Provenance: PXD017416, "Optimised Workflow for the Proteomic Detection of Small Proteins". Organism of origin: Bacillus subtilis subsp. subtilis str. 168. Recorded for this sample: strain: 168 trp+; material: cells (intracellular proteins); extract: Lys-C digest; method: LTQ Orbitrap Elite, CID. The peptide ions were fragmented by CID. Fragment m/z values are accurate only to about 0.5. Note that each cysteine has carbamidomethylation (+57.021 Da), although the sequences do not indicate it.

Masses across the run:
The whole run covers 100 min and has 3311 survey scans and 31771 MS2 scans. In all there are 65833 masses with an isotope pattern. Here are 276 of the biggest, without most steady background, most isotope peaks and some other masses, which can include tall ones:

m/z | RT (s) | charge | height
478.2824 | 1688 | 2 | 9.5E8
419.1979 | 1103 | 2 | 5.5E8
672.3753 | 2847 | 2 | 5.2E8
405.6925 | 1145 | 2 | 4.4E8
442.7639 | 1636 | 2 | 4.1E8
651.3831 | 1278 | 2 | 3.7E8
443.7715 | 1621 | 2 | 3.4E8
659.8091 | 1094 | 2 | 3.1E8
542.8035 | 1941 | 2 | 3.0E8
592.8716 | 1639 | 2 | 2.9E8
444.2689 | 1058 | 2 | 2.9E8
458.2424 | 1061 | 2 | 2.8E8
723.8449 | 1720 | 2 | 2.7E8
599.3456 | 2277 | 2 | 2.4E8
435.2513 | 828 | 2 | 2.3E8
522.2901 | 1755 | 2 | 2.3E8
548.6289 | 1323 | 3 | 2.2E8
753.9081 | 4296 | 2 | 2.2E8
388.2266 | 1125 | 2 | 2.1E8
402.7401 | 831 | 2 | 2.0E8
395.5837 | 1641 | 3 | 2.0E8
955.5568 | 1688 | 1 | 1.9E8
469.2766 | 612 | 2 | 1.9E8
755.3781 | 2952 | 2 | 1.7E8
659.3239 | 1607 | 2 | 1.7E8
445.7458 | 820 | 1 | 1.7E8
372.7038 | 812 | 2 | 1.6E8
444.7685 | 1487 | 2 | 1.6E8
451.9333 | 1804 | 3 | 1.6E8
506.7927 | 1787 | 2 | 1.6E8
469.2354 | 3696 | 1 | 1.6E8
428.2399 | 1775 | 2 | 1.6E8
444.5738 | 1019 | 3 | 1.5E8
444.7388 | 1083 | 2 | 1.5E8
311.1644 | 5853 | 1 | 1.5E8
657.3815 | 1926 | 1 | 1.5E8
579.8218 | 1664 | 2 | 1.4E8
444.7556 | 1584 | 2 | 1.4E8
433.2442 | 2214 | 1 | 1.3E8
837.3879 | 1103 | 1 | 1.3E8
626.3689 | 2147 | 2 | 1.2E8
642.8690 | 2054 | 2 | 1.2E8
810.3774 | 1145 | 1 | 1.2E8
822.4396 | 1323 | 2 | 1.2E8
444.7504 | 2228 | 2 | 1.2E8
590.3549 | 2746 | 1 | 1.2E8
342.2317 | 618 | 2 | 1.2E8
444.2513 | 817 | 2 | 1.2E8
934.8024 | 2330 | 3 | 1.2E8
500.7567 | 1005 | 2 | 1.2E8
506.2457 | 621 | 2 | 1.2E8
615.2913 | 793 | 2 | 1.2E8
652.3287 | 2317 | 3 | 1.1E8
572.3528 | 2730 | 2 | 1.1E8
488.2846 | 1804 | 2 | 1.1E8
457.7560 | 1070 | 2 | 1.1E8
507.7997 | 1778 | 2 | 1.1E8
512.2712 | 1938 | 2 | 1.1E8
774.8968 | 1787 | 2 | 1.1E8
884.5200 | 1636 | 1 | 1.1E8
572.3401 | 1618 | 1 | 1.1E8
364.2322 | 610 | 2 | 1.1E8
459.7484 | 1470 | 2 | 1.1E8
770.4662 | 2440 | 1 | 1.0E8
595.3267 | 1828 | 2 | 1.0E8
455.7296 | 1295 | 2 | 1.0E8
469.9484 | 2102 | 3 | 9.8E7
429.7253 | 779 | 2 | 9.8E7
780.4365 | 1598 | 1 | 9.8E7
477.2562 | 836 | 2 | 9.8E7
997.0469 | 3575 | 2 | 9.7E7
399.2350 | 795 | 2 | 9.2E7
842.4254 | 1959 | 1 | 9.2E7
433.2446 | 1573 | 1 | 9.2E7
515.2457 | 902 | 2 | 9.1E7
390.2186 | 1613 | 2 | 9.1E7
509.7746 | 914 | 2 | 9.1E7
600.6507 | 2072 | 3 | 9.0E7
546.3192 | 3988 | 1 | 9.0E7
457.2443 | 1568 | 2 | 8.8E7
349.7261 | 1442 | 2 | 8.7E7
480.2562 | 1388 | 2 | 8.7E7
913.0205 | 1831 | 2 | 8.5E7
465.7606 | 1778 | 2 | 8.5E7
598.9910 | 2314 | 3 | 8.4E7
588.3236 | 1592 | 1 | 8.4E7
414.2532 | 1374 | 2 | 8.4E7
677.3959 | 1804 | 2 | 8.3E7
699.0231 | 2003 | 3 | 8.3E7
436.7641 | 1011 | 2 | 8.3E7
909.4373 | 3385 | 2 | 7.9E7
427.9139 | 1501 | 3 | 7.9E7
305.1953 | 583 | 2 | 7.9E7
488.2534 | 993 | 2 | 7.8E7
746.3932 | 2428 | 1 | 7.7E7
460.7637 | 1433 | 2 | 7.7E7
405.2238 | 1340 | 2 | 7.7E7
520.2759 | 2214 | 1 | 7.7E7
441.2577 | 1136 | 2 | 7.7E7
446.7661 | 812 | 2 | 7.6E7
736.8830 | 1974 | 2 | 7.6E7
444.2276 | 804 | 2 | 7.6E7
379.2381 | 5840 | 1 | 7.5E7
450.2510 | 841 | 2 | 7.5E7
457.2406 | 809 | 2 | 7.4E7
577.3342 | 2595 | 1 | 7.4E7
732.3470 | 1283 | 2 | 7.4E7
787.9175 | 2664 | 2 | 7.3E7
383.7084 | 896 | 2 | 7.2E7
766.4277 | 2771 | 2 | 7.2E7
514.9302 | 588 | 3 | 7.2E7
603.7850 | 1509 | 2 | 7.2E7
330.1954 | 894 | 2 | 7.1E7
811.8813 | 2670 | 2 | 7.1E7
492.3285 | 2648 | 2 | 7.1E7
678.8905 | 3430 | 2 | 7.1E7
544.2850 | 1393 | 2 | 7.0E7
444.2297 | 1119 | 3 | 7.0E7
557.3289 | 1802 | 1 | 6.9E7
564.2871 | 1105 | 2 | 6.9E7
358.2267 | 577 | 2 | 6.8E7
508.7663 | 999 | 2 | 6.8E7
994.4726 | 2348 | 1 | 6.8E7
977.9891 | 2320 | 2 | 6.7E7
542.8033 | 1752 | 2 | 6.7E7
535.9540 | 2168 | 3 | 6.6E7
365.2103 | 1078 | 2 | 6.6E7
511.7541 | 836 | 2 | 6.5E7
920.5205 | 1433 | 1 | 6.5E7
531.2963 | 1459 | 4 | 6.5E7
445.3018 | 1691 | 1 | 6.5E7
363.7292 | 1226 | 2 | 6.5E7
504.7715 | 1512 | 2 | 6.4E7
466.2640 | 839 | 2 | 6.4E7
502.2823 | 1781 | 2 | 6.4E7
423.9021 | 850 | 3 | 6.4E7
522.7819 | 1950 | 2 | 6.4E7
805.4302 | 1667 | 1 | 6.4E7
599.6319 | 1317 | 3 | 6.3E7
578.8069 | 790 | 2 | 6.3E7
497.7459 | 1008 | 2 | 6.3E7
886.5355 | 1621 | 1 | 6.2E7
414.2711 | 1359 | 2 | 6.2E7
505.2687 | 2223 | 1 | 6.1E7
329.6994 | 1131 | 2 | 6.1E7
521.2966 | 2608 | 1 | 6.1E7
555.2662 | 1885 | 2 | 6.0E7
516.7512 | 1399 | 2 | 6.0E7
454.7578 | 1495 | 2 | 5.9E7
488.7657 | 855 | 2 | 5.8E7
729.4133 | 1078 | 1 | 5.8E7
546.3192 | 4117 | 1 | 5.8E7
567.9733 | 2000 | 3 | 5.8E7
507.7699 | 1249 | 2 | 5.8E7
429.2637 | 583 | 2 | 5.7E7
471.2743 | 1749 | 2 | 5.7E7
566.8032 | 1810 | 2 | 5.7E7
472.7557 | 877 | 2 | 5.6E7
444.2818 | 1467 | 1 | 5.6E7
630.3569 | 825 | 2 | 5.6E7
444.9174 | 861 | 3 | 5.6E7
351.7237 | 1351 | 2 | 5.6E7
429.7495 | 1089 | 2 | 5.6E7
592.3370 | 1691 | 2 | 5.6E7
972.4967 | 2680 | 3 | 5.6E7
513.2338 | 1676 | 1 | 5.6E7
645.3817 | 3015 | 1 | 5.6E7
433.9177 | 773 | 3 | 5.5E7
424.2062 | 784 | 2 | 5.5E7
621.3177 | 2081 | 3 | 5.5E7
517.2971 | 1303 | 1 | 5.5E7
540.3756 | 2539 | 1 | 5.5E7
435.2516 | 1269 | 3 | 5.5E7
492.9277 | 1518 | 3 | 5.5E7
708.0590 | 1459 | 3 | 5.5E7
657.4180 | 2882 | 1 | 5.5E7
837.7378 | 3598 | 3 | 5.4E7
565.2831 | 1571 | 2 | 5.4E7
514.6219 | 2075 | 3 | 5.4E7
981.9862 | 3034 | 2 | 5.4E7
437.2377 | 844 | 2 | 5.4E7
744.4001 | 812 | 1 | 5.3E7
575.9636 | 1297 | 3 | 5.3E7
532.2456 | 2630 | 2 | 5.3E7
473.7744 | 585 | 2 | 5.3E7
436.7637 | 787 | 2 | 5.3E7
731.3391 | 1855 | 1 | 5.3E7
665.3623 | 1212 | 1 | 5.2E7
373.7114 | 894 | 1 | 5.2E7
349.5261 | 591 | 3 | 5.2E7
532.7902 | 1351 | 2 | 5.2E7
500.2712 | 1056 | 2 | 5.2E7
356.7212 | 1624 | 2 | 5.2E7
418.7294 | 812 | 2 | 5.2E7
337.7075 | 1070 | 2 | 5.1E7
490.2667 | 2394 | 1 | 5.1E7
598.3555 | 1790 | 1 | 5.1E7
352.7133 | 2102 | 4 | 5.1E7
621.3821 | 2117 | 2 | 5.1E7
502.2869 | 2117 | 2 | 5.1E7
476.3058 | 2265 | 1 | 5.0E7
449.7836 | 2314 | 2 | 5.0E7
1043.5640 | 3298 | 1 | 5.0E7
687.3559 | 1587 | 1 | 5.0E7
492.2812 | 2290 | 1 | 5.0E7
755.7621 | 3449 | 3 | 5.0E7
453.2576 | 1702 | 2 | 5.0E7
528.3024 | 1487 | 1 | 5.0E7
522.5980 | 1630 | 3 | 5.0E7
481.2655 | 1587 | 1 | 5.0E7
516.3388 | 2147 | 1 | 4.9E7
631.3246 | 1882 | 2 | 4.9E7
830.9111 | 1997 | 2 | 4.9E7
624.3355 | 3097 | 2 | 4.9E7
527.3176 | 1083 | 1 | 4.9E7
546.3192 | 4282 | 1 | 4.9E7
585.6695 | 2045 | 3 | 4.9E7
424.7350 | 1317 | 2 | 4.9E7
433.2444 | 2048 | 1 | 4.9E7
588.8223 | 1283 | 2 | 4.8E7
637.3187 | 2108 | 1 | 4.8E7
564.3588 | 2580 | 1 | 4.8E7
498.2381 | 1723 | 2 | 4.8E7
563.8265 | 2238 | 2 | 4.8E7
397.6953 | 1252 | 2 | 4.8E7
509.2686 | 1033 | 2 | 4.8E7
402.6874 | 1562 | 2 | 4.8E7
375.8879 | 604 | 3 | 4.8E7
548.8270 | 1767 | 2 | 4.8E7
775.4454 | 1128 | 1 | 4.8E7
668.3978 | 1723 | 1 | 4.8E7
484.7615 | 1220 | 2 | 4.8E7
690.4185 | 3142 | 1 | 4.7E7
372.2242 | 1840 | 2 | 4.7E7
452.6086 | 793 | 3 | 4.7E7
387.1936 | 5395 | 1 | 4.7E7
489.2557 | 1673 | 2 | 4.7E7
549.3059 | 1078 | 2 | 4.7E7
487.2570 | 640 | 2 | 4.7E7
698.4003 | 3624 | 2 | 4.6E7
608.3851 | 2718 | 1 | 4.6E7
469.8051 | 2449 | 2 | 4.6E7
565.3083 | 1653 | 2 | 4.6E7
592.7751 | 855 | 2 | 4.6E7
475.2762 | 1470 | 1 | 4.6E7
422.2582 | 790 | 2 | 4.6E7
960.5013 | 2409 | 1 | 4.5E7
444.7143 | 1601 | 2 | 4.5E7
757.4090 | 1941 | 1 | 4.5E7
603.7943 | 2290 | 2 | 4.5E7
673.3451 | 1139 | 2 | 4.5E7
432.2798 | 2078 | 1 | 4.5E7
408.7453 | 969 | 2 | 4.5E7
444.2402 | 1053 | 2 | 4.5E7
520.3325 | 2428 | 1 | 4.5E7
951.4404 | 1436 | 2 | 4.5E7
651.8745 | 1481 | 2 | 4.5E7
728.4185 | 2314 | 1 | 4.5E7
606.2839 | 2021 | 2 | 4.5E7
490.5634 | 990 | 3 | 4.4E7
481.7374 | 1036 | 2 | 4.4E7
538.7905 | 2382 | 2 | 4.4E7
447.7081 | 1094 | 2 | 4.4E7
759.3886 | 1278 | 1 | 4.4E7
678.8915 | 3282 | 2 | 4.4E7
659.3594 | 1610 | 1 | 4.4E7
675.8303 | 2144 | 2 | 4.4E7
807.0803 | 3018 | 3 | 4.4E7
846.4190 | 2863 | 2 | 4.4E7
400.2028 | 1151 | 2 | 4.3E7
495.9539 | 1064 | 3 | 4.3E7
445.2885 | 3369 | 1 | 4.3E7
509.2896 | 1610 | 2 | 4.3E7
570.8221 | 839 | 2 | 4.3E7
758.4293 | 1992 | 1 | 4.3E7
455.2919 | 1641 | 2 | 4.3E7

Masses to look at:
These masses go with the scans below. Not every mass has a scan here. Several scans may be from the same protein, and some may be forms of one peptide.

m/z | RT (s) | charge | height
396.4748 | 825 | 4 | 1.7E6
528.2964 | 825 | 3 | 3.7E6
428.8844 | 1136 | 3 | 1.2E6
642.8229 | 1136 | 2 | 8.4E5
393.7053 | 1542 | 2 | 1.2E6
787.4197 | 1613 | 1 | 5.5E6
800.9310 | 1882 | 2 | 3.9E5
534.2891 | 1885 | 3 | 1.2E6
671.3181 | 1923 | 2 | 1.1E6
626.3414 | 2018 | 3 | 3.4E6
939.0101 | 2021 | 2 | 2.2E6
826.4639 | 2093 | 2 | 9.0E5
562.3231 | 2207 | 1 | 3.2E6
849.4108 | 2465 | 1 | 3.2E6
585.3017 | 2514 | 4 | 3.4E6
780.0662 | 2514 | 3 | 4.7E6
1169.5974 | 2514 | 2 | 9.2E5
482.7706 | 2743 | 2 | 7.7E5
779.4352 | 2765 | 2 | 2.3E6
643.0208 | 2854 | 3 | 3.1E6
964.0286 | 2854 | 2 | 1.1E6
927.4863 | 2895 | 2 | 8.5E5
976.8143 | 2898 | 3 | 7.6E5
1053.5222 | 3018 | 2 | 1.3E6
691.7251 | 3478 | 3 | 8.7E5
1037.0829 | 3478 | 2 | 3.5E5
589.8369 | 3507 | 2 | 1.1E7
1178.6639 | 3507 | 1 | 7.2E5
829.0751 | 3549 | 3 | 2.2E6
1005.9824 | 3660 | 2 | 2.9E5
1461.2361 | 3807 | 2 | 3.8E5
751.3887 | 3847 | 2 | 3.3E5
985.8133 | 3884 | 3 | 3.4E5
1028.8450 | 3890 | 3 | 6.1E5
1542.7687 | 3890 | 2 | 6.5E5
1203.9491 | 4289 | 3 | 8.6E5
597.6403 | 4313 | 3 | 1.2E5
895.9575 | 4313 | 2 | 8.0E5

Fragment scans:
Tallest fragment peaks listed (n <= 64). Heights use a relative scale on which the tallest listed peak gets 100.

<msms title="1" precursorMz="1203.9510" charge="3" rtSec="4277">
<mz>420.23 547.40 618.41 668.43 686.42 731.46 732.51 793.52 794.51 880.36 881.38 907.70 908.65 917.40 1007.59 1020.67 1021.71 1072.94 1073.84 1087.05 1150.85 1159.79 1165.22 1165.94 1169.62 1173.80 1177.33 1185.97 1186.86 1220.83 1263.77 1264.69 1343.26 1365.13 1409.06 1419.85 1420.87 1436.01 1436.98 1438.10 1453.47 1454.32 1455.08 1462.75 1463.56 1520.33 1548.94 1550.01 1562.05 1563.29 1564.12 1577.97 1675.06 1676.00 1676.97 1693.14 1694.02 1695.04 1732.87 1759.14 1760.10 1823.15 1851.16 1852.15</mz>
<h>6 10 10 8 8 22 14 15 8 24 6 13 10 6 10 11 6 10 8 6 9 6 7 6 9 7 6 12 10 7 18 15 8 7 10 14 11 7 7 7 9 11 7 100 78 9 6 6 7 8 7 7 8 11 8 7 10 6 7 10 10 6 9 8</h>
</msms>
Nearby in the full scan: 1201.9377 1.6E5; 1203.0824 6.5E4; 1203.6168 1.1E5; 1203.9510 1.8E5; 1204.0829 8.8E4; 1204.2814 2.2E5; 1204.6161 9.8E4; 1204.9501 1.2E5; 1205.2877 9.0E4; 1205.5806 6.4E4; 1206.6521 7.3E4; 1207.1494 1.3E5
Top hit: ALDADSIPVNFLHAIDGTPLEGVNELNPLYCLK isolated at M+1 0.65; alternatively ALDADSIPVNFLHAIDGTPLEGVN(deam)ELNPLYCLK 0.10; alternatively ALDADSIPVNFLHAIDGTPLEGVNELN(deam)PLYCLK 0.05
Protein: Biotin synthase (bioB, P53557), if the peptide is right
Annotated peaks under the best match: y3 = 420.23, b7-H2O = 668.43, b7 = 686.42, y6 = 793.52, y6+i = 794.51, y15²⁺ = 880.36, y7 = 907.70, y8 = 1020.67, y8+i = 1021.71, y19²⁺ = 1072.94, b23²⁺ = 1173.80, y21²⁺ = 1177.33, y10 = 1263.77, y10+i = 1264.69, b27²⁺ = 1409.06, y12 = 1419.85, y12+i = 1420.87, y26-H2O²⁺ = 1453.47, y26²⁺ = 1462.75, y13 = 1548.94, a15 = 1550.01, b15 = 1577.97, b16 = 1693.14, b16+i = 1694.02, b17-NH3 = 1732.87, y15 = 1759.14, y15+i = 1760.10, b18 = 1851.16, b18+i = 1852.15

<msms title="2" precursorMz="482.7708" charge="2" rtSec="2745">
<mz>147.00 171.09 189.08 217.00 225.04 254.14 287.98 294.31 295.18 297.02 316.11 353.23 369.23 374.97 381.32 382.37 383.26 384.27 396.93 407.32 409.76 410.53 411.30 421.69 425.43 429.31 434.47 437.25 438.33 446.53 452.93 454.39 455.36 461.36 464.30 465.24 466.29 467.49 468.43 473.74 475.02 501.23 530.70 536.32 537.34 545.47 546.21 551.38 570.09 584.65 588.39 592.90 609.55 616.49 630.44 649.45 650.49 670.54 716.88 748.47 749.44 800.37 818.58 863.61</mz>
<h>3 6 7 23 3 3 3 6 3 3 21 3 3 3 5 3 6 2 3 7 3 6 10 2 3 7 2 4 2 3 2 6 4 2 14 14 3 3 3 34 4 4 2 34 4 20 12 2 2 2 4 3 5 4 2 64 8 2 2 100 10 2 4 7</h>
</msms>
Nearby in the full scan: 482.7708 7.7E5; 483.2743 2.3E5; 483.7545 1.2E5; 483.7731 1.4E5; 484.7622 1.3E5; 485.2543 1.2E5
Top hit: TDVIELFK 0.99
Protein: Methylthioribose kinase (mtnK, O31663)
Annotated peaks: a2 = 189.08, b2 = 217.00, y2 = 294.31, b3 = 316.11, y3 = 407.32, b4-H2O = 411.30, b4 = 429.31, p-H2O²⁺ = 473.74, y4 = 536.32, y4+i = 537.34, y5 = 649.45, y5+i = 650.49, y6 = 748.47, y6+i = 749.44, b7-H2O = 800.37, b7 = 818.58, y7 = 863.61

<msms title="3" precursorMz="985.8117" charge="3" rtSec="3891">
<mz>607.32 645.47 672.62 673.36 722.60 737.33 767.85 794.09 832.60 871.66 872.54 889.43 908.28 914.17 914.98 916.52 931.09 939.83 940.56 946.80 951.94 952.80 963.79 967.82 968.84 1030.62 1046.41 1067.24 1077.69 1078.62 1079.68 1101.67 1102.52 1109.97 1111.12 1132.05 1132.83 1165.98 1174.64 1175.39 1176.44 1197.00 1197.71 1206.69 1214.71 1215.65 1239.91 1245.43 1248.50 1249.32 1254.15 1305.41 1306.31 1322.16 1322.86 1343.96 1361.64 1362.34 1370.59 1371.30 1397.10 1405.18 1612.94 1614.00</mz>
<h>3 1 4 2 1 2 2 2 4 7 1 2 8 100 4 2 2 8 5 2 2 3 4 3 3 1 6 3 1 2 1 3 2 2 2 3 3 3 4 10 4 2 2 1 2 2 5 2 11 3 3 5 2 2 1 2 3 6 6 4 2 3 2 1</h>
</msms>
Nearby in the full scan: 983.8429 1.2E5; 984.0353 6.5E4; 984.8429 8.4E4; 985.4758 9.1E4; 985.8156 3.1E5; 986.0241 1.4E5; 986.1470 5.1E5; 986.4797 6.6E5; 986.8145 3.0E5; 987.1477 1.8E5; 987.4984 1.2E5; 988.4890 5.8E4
Top hit: TDPFFEQLVHGVLEHQDQLDEMISK 0.99
Protein: Transcription antitermination protein NusB (nusB, P54520)
Annotated peaks: y5 = 607.32, b6 = 737.33, y15²⁺ = 871.66, y23³⁺ = 914.17, y9 = 1078.62, y9+i = 1079.68, y20²⁺ = 1174.64, b20²⁺ = 1175.39, b10 = 1214.71, b10+i = 1215.65, y21²⁺ = 1248.50, b12 = 1370.59, b24²⁺ = 1405.18

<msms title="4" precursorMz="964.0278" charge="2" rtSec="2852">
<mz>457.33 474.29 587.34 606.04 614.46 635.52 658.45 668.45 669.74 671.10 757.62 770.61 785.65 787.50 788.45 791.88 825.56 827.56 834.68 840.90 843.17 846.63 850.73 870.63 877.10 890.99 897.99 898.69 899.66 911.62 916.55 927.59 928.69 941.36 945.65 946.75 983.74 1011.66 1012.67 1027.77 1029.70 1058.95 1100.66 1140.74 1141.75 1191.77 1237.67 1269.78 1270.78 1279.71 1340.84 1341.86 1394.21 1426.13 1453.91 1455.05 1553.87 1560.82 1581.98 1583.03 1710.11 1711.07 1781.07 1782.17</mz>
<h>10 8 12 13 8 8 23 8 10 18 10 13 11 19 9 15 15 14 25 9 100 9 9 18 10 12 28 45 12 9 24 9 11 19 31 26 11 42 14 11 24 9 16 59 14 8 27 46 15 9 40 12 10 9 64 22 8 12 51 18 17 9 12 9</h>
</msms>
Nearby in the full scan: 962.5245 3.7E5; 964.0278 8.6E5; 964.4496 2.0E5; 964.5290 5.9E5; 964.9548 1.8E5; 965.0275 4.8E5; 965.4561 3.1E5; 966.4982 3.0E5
Top hit: IEGLSREILEEALQQAK 0.99
Protein: Polyribonucleotide nucleotidyltransferase (pnp, P50849)
Annotated peaks: y4-NH3 = 457.33, y4 = 474.29, y5 = 587.34, b11²⁺ = 635.52, y6 = 658.45, b12²⁺ = 671.10, a7 = 757.62, y7-NH3 = 770.61, b7 = 785.65, y7 = 787.50, y7+i = 788.45, y15²⁺ = 843.17, a8 = 870.63, b8 = 898.69, b8+i = 899.66, y8 = 916.55, a9 = 983.74, b9 = 1011.66, y9 = 1029.70, b10 = 1140.74, b10+i = 1141.75, b11 = 1269.78, b11+i = 1270.78, b12 = 1340.84, b12+i = 1341.86, b13 = 1453.91, b13+i = 1455.05, b14 = 1581.98, b14+i = 1583.03, b15 = 1710.11, b15+i = 1711.07, b16 = 1781.07, b16+i = 1782.17

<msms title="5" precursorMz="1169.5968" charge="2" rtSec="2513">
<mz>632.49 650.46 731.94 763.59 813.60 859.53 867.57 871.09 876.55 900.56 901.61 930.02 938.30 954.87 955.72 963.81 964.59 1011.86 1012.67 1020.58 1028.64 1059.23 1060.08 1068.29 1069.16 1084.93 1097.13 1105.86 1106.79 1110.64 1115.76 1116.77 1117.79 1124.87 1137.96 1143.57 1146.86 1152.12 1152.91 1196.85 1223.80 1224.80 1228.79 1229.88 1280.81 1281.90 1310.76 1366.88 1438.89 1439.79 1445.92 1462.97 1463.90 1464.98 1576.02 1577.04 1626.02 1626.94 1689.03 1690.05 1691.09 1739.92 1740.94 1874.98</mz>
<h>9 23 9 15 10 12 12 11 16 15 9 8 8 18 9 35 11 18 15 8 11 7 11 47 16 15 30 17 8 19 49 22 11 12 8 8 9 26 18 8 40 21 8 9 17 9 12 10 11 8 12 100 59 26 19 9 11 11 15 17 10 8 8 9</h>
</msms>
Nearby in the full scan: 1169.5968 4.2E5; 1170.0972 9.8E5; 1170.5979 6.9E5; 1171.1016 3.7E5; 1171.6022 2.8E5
Top hit: GLIEGENYPHLSQHIGEFLGK 0.99
Protein: Methylthioribose kinase (mtnK, O31663)
Annotated peaks: y6-H2O = 632.49, y6 = 650.46, y13²⁺ = 731.94, y7 = 763.59, y14²⁺ = 813.60, b8-NH3 = 859.53, b8 = 876.55, y8 = 900.56, y8+i = 901.61, b17²⁺ = 938.30, y17²⁺ = 963.81, y9 = 1028.64, b19-H2O²⁺ = 1059.23, b19²⁺ = 1068.29, y19²⁺ = 1084.93, b10 = 1110.64, y10 = 1115.76, y10+i = 1116.77, b11 = 1223.80, b11+i = 1224.80, y11 = 1228.79, b12 = 1310.76, b13 = 1438.89, b13+i = 1439.79, y13-NH3 = 1445.92, y13 = 1462.97, y13+i = 1463.90, b14 = 1576.02, b14+i = 1577.04, y14 = 1626.02, y14+i = 1626.94, b15 = 1689.03, b15+i = 1690.05, y15 = 1739.92, y15+i = 1740.94, b17 = 1874.98

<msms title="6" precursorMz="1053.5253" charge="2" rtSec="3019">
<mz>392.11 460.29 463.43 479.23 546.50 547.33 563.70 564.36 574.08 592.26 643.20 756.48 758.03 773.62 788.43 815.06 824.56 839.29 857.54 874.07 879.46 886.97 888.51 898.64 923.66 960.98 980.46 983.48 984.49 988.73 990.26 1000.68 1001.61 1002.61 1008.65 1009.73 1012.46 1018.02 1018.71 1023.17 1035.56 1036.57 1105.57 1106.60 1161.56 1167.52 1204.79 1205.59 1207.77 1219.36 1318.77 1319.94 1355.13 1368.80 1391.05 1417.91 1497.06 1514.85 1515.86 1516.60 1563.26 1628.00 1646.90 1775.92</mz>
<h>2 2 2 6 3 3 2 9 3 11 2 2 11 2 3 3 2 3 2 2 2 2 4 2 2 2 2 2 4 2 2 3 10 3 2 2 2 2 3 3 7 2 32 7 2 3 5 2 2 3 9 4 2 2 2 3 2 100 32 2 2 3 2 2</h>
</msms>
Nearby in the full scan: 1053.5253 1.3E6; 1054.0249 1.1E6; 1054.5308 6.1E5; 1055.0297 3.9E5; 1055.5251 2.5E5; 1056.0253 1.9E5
Top hit: YAEDIPVNVSMNEAIELAK 0.99
Protein: Transcription antitermination protein NusB (nusB, P54520)
Annotated peaks: y4 = 460.29, b4 = 479.23, a5 = 564.36, b5 = 592.26, y14²⁺ = 758.03, b7 = 788.43, b9-NH3 = 984.49, y9-H2O = 1000.68, b9 = 1001.61, b9+i = 1002.61, y9 = 1018.71, y10 = 1105.57, y10+i = 1106.60, y11 = 1204.79, y11+i = 1205.59, y12 = 1318.77, y12+i = 1319.94, y13 = 1417.91, y14 = 1514.85, y14+i = 1515.86, b14-NH3 = 1516.60, y15 = 1628.00, b16 = 1775.92

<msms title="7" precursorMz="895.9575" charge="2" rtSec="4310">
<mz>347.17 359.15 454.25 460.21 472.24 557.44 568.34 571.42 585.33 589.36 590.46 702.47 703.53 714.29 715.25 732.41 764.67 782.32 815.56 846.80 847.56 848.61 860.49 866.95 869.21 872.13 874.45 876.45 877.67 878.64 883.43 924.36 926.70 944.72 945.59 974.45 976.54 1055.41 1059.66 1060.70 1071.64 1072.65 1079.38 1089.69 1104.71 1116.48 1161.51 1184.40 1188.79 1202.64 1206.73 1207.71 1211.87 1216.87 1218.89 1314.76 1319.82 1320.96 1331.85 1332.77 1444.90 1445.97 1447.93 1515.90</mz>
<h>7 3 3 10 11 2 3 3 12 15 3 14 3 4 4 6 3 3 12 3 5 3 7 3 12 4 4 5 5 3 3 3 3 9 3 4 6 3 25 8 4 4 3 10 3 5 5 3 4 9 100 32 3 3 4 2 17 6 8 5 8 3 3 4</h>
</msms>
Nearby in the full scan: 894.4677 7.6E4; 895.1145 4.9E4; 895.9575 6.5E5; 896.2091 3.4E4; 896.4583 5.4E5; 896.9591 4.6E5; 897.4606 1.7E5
Top hit: IDDQIFDELLELAEK 0.99
Protein: Uncharacterized protein YlxR (ylxR, P32728)
Annotated peaks: y3 = 347.17, b4-H2O = 454.25, y4 = 460.21, b4 = 472.24, a5 = 557.44, b5-NH3 = 568.34, y5-H2O = 571.42, b5 = 585.33, y5 = 589.36, y5+i = 590.46, y6 = 702.47, y6+i = 703.53, b6 = 732.41, y7 = 815.56, b7 = 847.56, b7+i = 848.61, y8 = 944.72, y8+i = 945.59, b8 = 976.54, y9 = 1059.66, y9+i = 1060.70, b9-H2O = 1071.64, b9 = 1089.69, b10 = 1202.64, y10 = 1206.73, y10+i = 1207.71, b11-NH3 = 1314.76, y11 = 1319.82, y11+i = 1320.96, b11 = 1331.85, b11+i = 1332.77, b12 = 1444.90, b12+i = 1445.97, y12 = 1447.93, b13 = 1515.90

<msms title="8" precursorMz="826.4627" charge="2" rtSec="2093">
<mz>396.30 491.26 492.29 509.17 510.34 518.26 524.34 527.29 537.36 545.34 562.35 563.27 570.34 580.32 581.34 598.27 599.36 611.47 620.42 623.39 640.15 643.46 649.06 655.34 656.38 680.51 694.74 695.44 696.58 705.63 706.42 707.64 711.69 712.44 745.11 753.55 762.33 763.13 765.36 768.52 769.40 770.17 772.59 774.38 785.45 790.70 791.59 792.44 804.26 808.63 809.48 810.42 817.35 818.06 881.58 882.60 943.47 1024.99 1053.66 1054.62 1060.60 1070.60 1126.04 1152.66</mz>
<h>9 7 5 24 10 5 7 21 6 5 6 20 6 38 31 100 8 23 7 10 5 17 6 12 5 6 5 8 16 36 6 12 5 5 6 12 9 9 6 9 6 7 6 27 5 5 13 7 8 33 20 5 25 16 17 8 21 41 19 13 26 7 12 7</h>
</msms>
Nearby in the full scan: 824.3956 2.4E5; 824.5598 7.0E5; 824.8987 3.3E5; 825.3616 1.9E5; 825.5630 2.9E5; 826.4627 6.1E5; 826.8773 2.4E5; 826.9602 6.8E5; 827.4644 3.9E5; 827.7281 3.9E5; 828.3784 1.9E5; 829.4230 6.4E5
Top hit: LELGSVGDIIHRGGTK 0.99
Protein: ATP-dependent 6-phosphofructokinase (pfkA, O34529)
Annotated peaks: y5 = 518.26, y10²⁺ = 527.29, y12²⁺ = 620.42, y13²⁺ = 649.06, y6 = 655.34, y14²⁺ = 705.63, b8-H2O or b15²⁺ = 753.55, y7 = 768.52, y15²⁺ = 770.17, p-H2O²⁺ = 817.35, y8 = 881.58, y8+i = 882.60, y10 = 1053.66, y10+i = 1054.62, y11 = 1152.66

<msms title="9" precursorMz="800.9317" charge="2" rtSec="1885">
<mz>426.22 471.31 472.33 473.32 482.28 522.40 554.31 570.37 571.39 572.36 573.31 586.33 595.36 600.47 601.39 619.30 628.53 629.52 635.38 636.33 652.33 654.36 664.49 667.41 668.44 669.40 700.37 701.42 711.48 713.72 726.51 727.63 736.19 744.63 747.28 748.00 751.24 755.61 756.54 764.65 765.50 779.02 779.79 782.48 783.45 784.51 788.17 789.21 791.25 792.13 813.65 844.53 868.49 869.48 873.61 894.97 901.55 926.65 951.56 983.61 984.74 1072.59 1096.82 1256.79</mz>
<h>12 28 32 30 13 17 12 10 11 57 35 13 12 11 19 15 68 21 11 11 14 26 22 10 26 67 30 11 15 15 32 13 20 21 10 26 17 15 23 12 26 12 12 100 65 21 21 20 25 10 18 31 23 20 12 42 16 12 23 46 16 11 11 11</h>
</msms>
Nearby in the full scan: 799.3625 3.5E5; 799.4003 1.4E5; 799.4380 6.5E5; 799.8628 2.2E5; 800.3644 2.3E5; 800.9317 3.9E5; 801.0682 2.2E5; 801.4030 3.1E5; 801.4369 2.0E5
Top hit: ICACLGLLKPEQAK 0.99
Protein: Biotin synthase (bioB, P53557)
Annotated peaks: y5-H2O = 554.31, y5 = 572.36, b11²⁺ = 628.53, y12²⁺ = 664.49, y6 = 700.37, y6+i = 701.42, y13²⁺ = 744.63, y7 = 813.65, b8 = 901.55, y8 = 926.65, y9 = 983.61, y9+i = 984.74, y10 = 1096.82, y11 = 1256.79

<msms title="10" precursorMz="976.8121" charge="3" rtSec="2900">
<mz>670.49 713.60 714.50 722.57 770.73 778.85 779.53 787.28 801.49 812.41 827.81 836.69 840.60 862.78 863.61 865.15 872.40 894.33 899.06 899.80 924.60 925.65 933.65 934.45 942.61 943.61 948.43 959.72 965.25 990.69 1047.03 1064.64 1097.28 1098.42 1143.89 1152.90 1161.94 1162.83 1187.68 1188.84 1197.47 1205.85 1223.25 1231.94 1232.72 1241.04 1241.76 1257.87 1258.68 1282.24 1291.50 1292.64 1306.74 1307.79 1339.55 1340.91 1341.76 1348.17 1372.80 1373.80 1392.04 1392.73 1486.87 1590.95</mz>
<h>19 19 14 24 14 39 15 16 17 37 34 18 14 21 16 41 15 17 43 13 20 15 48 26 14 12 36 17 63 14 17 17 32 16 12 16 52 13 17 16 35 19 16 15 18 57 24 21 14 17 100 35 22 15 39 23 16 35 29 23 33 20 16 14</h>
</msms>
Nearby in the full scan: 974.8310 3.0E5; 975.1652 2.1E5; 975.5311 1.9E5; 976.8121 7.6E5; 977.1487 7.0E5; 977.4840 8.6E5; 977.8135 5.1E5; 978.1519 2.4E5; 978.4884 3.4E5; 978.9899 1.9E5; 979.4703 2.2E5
Top hit: SFLTSAETLIHGDLHTGSIFASEHETK 0.90
Protein: Methylthioribose kinase (mtnK, O31663)
Annotated peaks: y13²⁺ = 722.57, y14²⁺ = 778.85, y7 = 801.49, b15²⁺ = 812.41, y23³⁺ = 827.81, y15²⁺ = 836.69, b16²⁺ = 862.78, y16²⁺ = 865.15, y25³⁺ = 899.06, y17²⁺ = 933.65, y8 = 948.43, b20²⁺ = 1064.64, y20²⁺ = 1097.28, b22²⁺ = 1143.89, y21²⁺ = 1161.94, y11-H2O = 1187.68, y11-H2O+i = 1188.84, y22²⁺ = 1197.47, y11 = 1205.85, y23²⁺ = 1241.04, b12 = 1257.87, b12+i = 1258.68, y24²⁺ = 1291.50, y12 = 1306.74, y12+i = 1307.79, y25²⁺ = 1348.17, b13 = 1372.80, b13+i = 1373.80, b26²⁺ = 1392.04

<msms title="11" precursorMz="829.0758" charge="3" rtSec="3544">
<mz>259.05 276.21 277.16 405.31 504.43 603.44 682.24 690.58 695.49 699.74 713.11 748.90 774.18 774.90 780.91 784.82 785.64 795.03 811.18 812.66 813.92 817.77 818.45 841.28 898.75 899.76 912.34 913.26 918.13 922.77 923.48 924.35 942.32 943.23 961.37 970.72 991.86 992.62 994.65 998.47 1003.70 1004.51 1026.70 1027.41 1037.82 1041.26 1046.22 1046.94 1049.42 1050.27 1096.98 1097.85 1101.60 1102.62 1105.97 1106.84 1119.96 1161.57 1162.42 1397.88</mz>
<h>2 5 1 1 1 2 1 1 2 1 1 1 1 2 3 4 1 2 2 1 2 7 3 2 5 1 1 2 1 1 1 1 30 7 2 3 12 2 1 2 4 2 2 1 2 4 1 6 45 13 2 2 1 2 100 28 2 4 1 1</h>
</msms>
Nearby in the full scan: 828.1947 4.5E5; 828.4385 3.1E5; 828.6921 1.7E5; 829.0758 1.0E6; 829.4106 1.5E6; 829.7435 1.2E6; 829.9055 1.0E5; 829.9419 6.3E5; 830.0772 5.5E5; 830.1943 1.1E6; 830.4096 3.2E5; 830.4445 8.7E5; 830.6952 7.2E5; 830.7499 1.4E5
Top hit: FQIDVSDIAVNEAIEHALDEEK 0.99
Protein: Transcription antitermination protein NusB (nusB, P54520)
Annotated peaks: y14²⁺ = 784.82, y16²⁺ = 898.75, y17²⁺ = 942.32, y8 = 970.72, y18²⁺ = 991.86, b19²⁺ = 1041.26, y19²⁺ = 1049.42, y20²⁺ or b20²⁺ = 1105.97

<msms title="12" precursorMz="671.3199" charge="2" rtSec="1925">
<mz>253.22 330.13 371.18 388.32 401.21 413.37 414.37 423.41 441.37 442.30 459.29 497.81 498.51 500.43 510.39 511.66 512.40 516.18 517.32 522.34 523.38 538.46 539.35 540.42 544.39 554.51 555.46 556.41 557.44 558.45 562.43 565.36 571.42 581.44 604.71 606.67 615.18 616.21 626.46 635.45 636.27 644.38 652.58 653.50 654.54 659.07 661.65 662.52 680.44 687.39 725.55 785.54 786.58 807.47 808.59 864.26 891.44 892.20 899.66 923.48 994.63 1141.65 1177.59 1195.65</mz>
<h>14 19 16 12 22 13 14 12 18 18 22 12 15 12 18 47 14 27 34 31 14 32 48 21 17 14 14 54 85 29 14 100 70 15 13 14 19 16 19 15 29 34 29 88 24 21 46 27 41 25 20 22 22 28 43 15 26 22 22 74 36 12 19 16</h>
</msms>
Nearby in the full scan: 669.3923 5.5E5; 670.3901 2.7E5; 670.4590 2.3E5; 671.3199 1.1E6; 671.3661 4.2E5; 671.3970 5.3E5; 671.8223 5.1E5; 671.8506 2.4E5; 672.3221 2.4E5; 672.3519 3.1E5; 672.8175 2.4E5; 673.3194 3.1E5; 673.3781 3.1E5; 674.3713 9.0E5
Top hit: none found

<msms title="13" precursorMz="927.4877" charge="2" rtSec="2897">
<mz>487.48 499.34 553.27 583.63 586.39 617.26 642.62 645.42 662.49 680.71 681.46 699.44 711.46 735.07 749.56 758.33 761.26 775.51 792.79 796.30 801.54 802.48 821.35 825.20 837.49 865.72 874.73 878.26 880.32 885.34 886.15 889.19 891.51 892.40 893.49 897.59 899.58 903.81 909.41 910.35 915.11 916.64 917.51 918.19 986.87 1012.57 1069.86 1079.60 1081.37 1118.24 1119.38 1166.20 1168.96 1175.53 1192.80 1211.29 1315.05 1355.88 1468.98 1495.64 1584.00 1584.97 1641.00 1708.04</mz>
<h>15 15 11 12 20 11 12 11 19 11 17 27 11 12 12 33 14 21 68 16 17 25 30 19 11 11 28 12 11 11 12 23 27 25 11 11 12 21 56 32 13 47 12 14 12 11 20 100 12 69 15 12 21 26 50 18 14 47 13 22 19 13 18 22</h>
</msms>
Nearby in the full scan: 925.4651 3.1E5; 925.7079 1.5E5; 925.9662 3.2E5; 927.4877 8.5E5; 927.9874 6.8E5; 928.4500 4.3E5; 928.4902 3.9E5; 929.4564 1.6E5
Top hit: NVGDLYLYDNTVQIVK 0.99
Protein: Trifunctional nucleotide phosphoesterase protein YfkN (yfkN, O34313)
Annotated peaks: y4 = 487.48, b5 = 499.34, y5 = 586.39, b6-NH3 = 645.42, b6 = 662.49, y12²⁺ = 735.07, b7-NH3 = 758.33, b7 = 775.51, y13²⁺ = 792.79, y7 = 801.54, y14²⁺ = 821.35, y8-NH3 = 899.58, y8 = 916.64, y8+i = 917.51, y9 = 1079.60, y10 = 1192.80, y11 = 1355.88, y12 = 1468.98, b13 = 1495.64, y13 = 1584.00, y13+i = 1584.97, y14 = 1641.00, b15 = 1708.04

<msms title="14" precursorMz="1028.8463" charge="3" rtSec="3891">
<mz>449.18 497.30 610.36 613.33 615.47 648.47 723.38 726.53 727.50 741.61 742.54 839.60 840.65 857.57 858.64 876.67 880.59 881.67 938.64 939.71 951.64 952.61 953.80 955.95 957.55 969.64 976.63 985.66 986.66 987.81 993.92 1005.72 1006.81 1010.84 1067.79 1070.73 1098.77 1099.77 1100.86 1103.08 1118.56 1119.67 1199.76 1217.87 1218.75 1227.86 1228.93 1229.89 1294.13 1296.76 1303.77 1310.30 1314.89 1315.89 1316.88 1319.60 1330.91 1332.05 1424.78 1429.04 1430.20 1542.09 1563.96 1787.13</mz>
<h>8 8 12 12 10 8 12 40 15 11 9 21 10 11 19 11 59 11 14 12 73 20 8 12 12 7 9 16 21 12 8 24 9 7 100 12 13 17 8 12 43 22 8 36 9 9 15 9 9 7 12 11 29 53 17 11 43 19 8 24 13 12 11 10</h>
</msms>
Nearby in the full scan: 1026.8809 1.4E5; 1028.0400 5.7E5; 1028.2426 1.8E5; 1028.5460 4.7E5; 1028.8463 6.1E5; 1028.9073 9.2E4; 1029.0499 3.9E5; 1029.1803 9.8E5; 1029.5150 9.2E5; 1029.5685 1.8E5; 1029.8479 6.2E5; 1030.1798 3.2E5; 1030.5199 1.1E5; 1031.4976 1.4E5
Top hit: YAITPNVDADGWFIEVENVAPTALYTSK 0.90
Protein: Uncharacterized protein YycD (yycD, P37480)
Annotated peaks: b4 = 449.18, y8 = 880.59, y8+i = 881.67, y9 = 951.64, y9+i = 952.61, b19²⁺ = 1067.79, y19²⁺ = 1070.73, b20²⁺ = 1103.08, b24²⁺ = 1294.13, b12 = 1303.77

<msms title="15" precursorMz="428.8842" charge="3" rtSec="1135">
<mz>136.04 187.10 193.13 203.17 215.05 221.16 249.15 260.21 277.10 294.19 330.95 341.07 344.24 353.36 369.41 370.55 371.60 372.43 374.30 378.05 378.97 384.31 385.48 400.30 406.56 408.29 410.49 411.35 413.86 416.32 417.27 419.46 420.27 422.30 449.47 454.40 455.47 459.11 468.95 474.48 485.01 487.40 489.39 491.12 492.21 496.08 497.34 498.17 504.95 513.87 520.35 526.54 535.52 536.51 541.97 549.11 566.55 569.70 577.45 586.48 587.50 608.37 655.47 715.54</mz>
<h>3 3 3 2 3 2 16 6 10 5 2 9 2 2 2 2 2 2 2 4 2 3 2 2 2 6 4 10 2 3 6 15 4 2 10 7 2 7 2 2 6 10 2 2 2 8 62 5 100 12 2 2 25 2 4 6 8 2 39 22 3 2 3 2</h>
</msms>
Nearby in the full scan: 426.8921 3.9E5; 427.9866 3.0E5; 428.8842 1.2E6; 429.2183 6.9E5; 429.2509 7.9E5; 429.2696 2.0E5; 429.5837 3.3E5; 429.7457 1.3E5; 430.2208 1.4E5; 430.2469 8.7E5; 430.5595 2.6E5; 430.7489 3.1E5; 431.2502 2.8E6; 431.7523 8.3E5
Top hit: LYTARCPEFK 0.99
Protein: ATP-dependent 6-phosphofructokinase (pfkA, O34529)
Annotated peaks: Y immonium = 136.04, a2 = 249.15, b2 = 277.10, y2 = 294.19, y5²⁺ = 341.07, b4 = 449.47, y7²⁺ = 454.40, b8-H2O²⁺ = 487.40, y8²⁺ = 504.95, y9-H2O²⁺ = 577.45, y9²⁺ = 586.48

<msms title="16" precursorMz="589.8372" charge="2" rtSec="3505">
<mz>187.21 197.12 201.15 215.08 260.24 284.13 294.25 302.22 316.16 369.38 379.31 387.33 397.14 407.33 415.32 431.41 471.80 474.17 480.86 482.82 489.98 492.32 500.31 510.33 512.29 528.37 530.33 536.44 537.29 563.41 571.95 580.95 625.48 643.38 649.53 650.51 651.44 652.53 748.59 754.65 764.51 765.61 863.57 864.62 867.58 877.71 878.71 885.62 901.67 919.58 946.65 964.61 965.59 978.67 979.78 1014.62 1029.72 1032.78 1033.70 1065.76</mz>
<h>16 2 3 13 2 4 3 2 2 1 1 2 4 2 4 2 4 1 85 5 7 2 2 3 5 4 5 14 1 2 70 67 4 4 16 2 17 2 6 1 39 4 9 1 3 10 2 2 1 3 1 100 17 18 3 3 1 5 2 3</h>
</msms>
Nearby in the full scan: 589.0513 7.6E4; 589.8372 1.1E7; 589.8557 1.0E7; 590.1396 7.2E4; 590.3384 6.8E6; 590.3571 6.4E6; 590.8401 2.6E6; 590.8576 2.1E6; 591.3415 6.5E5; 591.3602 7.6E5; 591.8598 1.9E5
Against scan 2, this peptide measures about 214.13 Da heavier. The peaks in common include that scan's y2, y3, y4, y5, y6 and y7. Moved by the same mass: scan 2's b2 to 431.41 (b4 here), b3 to 530.33 (b5 here), b4 to 643.38 (b6 here), b7 to 1032.78 (b9 here).
Top hit: TITDVIELFK 0.98
Protein: Methylthioribose kinase (mtnK, O31663)
Annotated peaks: a2 = 187.21, b2 = 215.08, y2 = 294.25, y3 = 407.33, b4 = 431.41, y8²⁺ = 482.82, b5-H2O = 512.29, b5 = 530.33, y4 = 536.44, y4+i = 537.29, p-H2O²⁺ = 580.95, b6-H2O = 625.48, b6 = 643.38, y5 = 649.53, y5+i = 650.51, y6 = 748.59, y7 = 863.57, y7+i = 864.62, b8-H2O = 867.58, b8 = 885.62, y8-H2O = 946.65, y8 = 964.61, y8+i = 965.59, b9-H2O = 1014.62, b9 = 1032.78, b9+i = 1033.70

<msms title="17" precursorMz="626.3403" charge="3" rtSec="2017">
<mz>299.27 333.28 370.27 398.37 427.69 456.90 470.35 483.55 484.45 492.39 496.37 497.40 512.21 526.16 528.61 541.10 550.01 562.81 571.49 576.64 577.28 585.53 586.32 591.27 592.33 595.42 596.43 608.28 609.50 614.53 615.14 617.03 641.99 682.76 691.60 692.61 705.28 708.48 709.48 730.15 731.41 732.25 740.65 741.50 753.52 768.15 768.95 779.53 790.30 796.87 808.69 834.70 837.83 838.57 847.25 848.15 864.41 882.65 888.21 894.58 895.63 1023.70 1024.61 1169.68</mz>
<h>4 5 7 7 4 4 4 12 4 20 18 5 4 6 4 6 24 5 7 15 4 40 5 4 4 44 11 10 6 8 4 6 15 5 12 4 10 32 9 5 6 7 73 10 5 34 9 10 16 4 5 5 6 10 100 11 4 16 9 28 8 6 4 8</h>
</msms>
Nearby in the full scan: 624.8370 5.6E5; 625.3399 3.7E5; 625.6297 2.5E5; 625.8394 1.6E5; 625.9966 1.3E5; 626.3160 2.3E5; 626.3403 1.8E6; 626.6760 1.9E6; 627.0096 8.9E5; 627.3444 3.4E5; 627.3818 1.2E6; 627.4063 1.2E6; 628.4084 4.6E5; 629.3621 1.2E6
Top hit: LANVARQTEDAIVYSVK 0.99
Protein: ATP synthase subunit delta (atpH, P37811)
Annotated peaks: b3 = 299.27, y3 = 333.28, a4 = 370.27, b4 = 398.37, b9-H2O²⁺ = 483.55, b9²⁺ = 492.39, y4 = 496.37, y4+i = 497.40, b10²⁺ = 550.01, y10²⁺ = 562.81, b11-H2O²⁺ = 576.64, b11²⁺ = 585.53, y5 = 595.42, y5+i = 596.43, b12²⁺ = 641.99, b13²⁺ = 691.60, y12²⁺ = 705.28, y6 = 708.48, y6+i = 709.48, y13²⁺ = 740.65, b7 = 753.52, y7 = 779.53, y14²⁺ = 790.30, y15²⁺ = 847.25, y16²⁺ = 882.65, y8 = 894.58, y8+i = 895.63, y9 = 1023.70, y9+i = 1024.61, b11 = 1169.68

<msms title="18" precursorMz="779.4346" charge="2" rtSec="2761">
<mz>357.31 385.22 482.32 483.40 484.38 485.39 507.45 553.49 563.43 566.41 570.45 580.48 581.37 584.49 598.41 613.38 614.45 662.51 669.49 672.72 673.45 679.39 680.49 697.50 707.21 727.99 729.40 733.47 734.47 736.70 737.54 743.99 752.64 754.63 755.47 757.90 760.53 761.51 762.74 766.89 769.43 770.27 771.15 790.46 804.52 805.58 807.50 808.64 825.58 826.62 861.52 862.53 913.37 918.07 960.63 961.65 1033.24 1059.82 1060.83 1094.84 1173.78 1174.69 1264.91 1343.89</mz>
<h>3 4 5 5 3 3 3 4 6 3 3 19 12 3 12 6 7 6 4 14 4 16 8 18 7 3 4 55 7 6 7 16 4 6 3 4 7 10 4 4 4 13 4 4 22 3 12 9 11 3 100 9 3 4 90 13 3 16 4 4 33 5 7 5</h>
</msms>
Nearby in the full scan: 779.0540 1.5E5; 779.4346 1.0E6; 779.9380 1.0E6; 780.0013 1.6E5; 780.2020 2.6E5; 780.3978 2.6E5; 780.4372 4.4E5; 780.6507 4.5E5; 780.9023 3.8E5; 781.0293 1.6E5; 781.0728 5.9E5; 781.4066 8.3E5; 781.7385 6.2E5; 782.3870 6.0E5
Top hit: TLGINVVGAPENVFK 0.99
Protein: Ferrichrome-binding periplasmic protein (fhuD, A0AAP1E650)
Annotated peaks: a4 = 357.31, b4 = 385.22, b5-NH3 = 482.32, y4 = 507.45, a6 = 570.45, b6-H2O = 580.48, b6 = 598.41, a7 = 669.49, y13²⁺ = 672.72, b7-H2O = 679.39, b7 = 697.50, y6 = 733.47, y6+i = 734.47, b8-NH3 = 737.54, b8 = 754.63, b8+i = 755.47, y7 = 804.52, y7+i = 805.58, b9-H2O = 807.50, b9 = 825.58, b9+i = 826.62, y8 = 861.52, y8+i = 862.53, y9 = 960.63, y9+i = 961.65, y10 = 1059.82, y10+i = 1060.83, y11 = 1173.78, y11+i = 1174.69, b13 = 1264.91, y13 = 1343.89

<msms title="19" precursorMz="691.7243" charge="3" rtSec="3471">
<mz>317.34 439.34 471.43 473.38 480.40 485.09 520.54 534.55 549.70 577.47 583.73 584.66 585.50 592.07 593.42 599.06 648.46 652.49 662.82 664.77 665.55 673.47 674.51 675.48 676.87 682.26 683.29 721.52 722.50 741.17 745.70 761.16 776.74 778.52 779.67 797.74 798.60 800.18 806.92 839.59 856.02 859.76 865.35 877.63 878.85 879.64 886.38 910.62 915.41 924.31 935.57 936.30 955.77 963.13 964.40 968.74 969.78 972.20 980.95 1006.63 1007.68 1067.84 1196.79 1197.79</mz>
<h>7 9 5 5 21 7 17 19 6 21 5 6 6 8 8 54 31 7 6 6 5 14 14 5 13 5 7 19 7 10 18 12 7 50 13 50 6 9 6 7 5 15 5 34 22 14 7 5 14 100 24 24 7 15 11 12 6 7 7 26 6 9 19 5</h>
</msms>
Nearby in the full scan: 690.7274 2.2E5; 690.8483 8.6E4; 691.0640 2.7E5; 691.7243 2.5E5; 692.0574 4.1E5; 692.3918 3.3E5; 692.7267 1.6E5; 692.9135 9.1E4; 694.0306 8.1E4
Top hit: IIEDLVREVEVGQLYLGK 0.99
Protein: Polyribonucleotide nucleotidyltransferase (pnp, P50849)
Annotated peaks: y3 = 317.34, y8²⁺ = 439.34, b4 = 471.43, y4 = 480.40, b9²⁺ = 534.55, y5 = 593.42, b10²⁺ = 599.06, b11²⁺ = 648.46, b12²⁺ = 676.87, y6 = 721.52, y6+i = 722.50, b13²⁺ = 741.17, y13²⁺ = 745.70, y7 = 778.52, y7+i = 779.67, b14²⁺ = 797.74, b7 = 839.59, y15²⁺ = 859.76, y8 = 877.63, y16²⁺ = 924.31, b16²⁺ = 935.57, b17²⁺ = 964.40, b8 = 968.74, b8+i = 969.78, y9 = 1006.63, y9+i = 1007.68, b9 = 1067.84, b10 = 1196.79, b10+i = 1197.79

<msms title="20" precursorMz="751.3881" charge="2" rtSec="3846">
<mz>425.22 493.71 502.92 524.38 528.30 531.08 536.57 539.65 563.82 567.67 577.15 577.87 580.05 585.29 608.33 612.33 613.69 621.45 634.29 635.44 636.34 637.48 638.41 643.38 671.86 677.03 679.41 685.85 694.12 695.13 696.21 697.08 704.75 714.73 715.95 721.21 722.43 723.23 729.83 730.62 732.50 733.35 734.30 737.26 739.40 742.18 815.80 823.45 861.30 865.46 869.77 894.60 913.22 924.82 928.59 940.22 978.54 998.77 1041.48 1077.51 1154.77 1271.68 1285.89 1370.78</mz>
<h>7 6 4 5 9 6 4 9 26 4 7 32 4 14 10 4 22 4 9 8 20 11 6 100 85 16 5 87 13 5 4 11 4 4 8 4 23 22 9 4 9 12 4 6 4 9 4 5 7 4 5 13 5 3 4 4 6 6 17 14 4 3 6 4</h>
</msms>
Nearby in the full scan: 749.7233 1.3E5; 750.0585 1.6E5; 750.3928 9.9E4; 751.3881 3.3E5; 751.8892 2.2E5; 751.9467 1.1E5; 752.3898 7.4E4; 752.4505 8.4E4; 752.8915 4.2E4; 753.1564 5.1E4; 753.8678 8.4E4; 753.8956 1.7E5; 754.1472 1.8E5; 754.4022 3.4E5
Top hit: TDPFFEQLVHGVL 0.99
Protein: Transcription antitermination protein NusB (nusB, P54520)
Annotated peaks: y4 = 425.22, y5 = 524.38, b5 = 608.33, b11²⁺ = 636.34, y11²⁺ = 643.38, b12²⁺ = 685.85, b6 = 737.26, p-H2O²⁺ = 742.18, b7 = 865.46, y8 = 894.60, b8 = 978.54, y9 = 1041.48, b9 = 1077.51, b11 = 1271.68, y11 = 1285.89, b12 = 1370.78

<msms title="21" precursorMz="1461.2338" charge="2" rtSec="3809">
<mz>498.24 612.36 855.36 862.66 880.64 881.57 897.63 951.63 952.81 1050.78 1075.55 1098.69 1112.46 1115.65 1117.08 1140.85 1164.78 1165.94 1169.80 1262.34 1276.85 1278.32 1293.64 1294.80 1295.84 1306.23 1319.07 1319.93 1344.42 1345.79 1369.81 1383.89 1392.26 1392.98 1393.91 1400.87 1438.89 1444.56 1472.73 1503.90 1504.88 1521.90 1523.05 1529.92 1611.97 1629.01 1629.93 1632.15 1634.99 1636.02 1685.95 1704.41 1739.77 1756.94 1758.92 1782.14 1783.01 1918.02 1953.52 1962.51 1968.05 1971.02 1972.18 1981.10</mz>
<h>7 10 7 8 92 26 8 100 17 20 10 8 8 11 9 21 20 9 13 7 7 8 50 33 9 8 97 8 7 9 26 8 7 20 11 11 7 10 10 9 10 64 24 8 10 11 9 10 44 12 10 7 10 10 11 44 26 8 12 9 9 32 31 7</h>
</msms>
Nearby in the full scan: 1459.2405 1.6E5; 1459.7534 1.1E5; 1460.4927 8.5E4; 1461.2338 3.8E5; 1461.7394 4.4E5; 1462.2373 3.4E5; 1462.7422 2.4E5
Relative to scan 14, this peptide measures about 163.06 Da lighter. Recurring here: scan 14's y8 and y9. Moved by the same mass: that scan's b12 to 1140.85 (b11 here).
Top hit: AITPNVDADGWFIEVENVAPTALYTSK 0.99
Protein: Uncharacterized protein YycD (yycD, P37480)
Annotated peaks: y4 = 498.24, y8-H2O = 862.66, y8 = 880.64, y8+i = 881.57, b9 = 897.63, y9 = 951.63, y9+i = 952.81, y10 = 1050.78, b11 = 1140.85, y11 = 1164.78, y11+i = 1165.94, y12-NH3 = 1276.85, y12 = 1293.64, y12+i = 1294.80, y24²⁺ = 1319.07, b13-NH3 = 1383.89, y13 = 1392.98, y13+i = 1393.91, b13 = 1400.87, y14-H2O = 1503.90, y14-NH3 = 1504.88, y14 = 1521.90, y14+i = 1523.05, b14 = 1529.92, b15-NH3 = 1611.97, b15 = 1629.01, b15+i = 1629.93, y15 = 1634.99, y15+i = 1636.02, y16 = 1782.14, y16+i = 1783.01, y17 = 1968.05, b18 = 1971.02, b18+i = 1972.18

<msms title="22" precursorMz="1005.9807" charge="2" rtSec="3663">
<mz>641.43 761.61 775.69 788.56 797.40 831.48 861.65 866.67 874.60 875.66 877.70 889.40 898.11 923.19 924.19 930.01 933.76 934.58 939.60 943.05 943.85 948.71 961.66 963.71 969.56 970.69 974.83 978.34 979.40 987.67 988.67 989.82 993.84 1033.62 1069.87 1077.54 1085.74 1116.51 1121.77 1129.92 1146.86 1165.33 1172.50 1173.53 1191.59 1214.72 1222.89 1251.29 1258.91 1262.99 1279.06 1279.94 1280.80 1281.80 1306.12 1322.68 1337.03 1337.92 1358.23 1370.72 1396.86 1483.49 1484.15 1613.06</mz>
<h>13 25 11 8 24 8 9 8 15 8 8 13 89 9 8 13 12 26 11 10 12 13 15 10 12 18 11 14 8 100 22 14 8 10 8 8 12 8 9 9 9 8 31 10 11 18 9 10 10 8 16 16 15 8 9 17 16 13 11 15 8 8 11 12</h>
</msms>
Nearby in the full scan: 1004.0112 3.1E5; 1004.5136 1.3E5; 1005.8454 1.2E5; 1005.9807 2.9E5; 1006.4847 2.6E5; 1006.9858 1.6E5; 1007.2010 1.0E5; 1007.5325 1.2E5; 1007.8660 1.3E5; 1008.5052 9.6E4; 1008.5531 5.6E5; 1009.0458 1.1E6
Compared with scan 20, the neutral mass is about 509.19 Da heavier. Recurring here: scan 20's b9 and b12. Shifted by that mass, divided by the ion's charge: scan 20's y4 to 934.58 (y8 here), y5 to 1033.62 (y9 here), y11²⁺ to 898.11 (y15²⁺ here).
Top hit: TDPFFEQLVHGVLEHQD 0.99
Protein: Transcription antitermination protein NusB (nusB, P54520)
Annotated peaks: y5 = 641.43, y7 = 797.40, y15²⁺ = 898.11, y8 = 934.58, y9 = 1033.62, b9 = 1077.54, y10 = 1146.86, b10 = 1214.72, b12 = 1370.72, b14 = 1613.06

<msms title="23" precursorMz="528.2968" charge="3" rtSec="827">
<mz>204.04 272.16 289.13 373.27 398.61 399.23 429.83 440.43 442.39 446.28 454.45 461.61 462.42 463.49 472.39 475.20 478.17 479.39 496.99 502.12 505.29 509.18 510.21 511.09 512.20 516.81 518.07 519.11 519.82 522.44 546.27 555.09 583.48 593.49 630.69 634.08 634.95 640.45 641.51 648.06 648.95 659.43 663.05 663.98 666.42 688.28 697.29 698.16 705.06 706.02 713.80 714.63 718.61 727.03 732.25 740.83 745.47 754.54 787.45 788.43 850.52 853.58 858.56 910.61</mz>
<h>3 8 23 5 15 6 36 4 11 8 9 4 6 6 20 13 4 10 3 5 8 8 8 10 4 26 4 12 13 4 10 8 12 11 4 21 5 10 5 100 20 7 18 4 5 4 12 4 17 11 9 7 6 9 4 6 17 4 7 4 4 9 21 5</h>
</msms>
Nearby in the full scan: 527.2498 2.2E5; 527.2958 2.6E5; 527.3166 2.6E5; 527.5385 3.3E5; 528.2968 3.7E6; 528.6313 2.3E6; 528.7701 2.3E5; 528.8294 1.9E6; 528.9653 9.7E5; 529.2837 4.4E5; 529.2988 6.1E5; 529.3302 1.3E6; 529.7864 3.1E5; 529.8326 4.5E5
Top hit: LQRIERQLAGENR 0.99
Protein: ATP synthase subunit delta (atpH, P37811)
Annotated peaks: y2-NH3 = 272.16, y2 = 289.13, b6²⁺ = 398.61, y8²⁺ = 472.39, y4 = 475.20, y5 = 546.27, b10²⁺ = 583.48, y10²⁺ = 593.49, b5 = 640.45, b5+i = 641.51, b11²⁺ = 648.06, y6 = 659.43, b12²⁺ = 705.06, y7 = 787.45, y7+i = 788.43

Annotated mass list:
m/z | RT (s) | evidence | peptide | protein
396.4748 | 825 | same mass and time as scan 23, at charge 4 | LQRIERQLAGENR | atpH
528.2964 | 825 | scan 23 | LQRIERQLAGENR | atpH
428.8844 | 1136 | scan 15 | LYTARCPEFK | pfkA
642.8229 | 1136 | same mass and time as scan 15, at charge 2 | LYTARCPEFK | pfkA
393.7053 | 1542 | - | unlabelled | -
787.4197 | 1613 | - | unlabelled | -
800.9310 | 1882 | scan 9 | ICACLGLLKPEQAK | bioB
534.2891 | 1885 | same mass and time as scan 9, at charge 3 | ICACLGLLKPEQAK | bioB
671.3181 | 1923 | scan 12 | unlabelled | -
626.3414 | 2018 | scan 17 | LANVARQTEDAIVYSVK | atpH
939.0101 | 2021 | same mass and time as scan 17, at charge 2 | LANVARQTEDAIVYSVK | atpH
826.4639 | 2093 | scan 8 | LELGSVGDIIHRGGTK | pfkA
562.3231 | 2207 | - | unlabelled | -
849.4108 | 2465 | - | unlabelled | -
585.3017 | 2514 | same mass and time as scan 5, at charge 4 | GLIEGENYPHLSQHIGEFLGK | mtnK
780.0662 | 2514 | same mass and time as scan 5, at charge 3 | GLIEGENYPHLSQHIGEFLGK | mtnK
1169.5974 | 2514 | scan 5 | GLIEGENYPHLSQHIGEFLGK | mtnK
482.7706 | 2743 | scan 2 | TDVIELFK | mtnK
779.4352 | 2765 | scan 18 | TLGINVVGAPENVFK | fhuD
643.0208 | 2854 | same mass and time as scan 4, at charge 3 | IEGLSREILEEALQQAK | pnp
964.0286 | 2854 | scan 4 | IEGLSREILEEALQQAK | pnp
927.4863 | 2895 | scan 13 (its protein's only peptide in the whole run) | NVGDLYLYDNTVQIVK | yfkN (rests on one peptide)
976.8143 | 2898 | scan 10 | SFLTSAETLIHGDLHTGSIFASEHETK | mtnK
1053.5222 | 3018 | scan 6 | YAEDIPVNVSMNEAIELAK | nusB
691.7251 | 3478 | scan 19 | IIEDLVREVEVGQLYLGK | pnp
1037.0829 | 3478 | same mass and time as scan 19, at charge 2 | IIEDLVREVEVGQLYLGK | pnp
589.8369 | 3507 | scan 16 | TITDVIELFK | mtnK
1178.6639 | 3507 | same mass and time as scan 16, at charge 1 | TITDVIELFK | mtnK
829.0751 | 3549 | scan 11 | FQIDVSDIAVNEAIEHALDEEK | nusB
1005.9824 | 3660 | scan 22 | TDPFFEQLVHGVLEHQD | nusB
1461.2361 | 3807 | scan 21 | AITPNVDADGWFIEVENVAPTALYTSK | yycD
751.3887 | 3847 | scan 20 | TDPFFEQLVHGVL | nusB
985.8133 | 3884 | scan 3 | TDPFFEQLVHGVLEHQDQLDEMISK | nusB
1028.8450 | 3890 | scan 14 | YAITPNVDADGWFIEVENVAPTALYTSK | yycD
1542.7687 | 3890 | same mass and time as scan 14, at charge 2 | YAITPNVDADGWFIEVENVAPTALYTSK | yycD
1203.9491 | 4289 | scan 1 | ALDADSIPVNFLHAIDGTPLEGVNELNPLYCLK isolated at M+1 (uncertain) | bioB, if the peptide is right
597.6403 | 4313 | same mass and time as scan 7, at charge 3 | IDDQIFDELLELAEK | ylxR
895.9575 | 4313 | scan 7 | IDDQIFDELLELAEK | ylxR

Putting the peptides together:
- Scans 2, 5, 10 and 16: 4 peptides of Methylthioribose kinase (mtnK, O31663). These scans cover residues 126-146, 221-247 and 383-392 of its 397 residues.
- Scans 3, 6, 11, 20 and 22: 5 peptides of Transcription antitermination protein NusB (nusB, P54520). These scans cover residues 15-61 and 88-106 of its 131 residues.
- Scans 4 and 19: 2 peptides of Polyribonucleotide nucleotidyltransferase (pnp, P50849). These scans cover residues 512-528 and 612-629 of its 705 residues.
- Scans 8 and 15: 2 peptides of ATP-dependent 6-phosphofructokinase (pfkA, O34529). These scans cover residues 52-77 of its 319 residues.
- Scans 14 and 21: 2 peptides of Uncharacterized protein YycD (yycD, P37480). These scans cover residues 5-32 of its 66 residues.
- Scans 17 and 23: 2 peptides of ATP synthase subunit delta (atpH, P37811). These scans cover residues 99-115 and 169-181 of its 181 residues.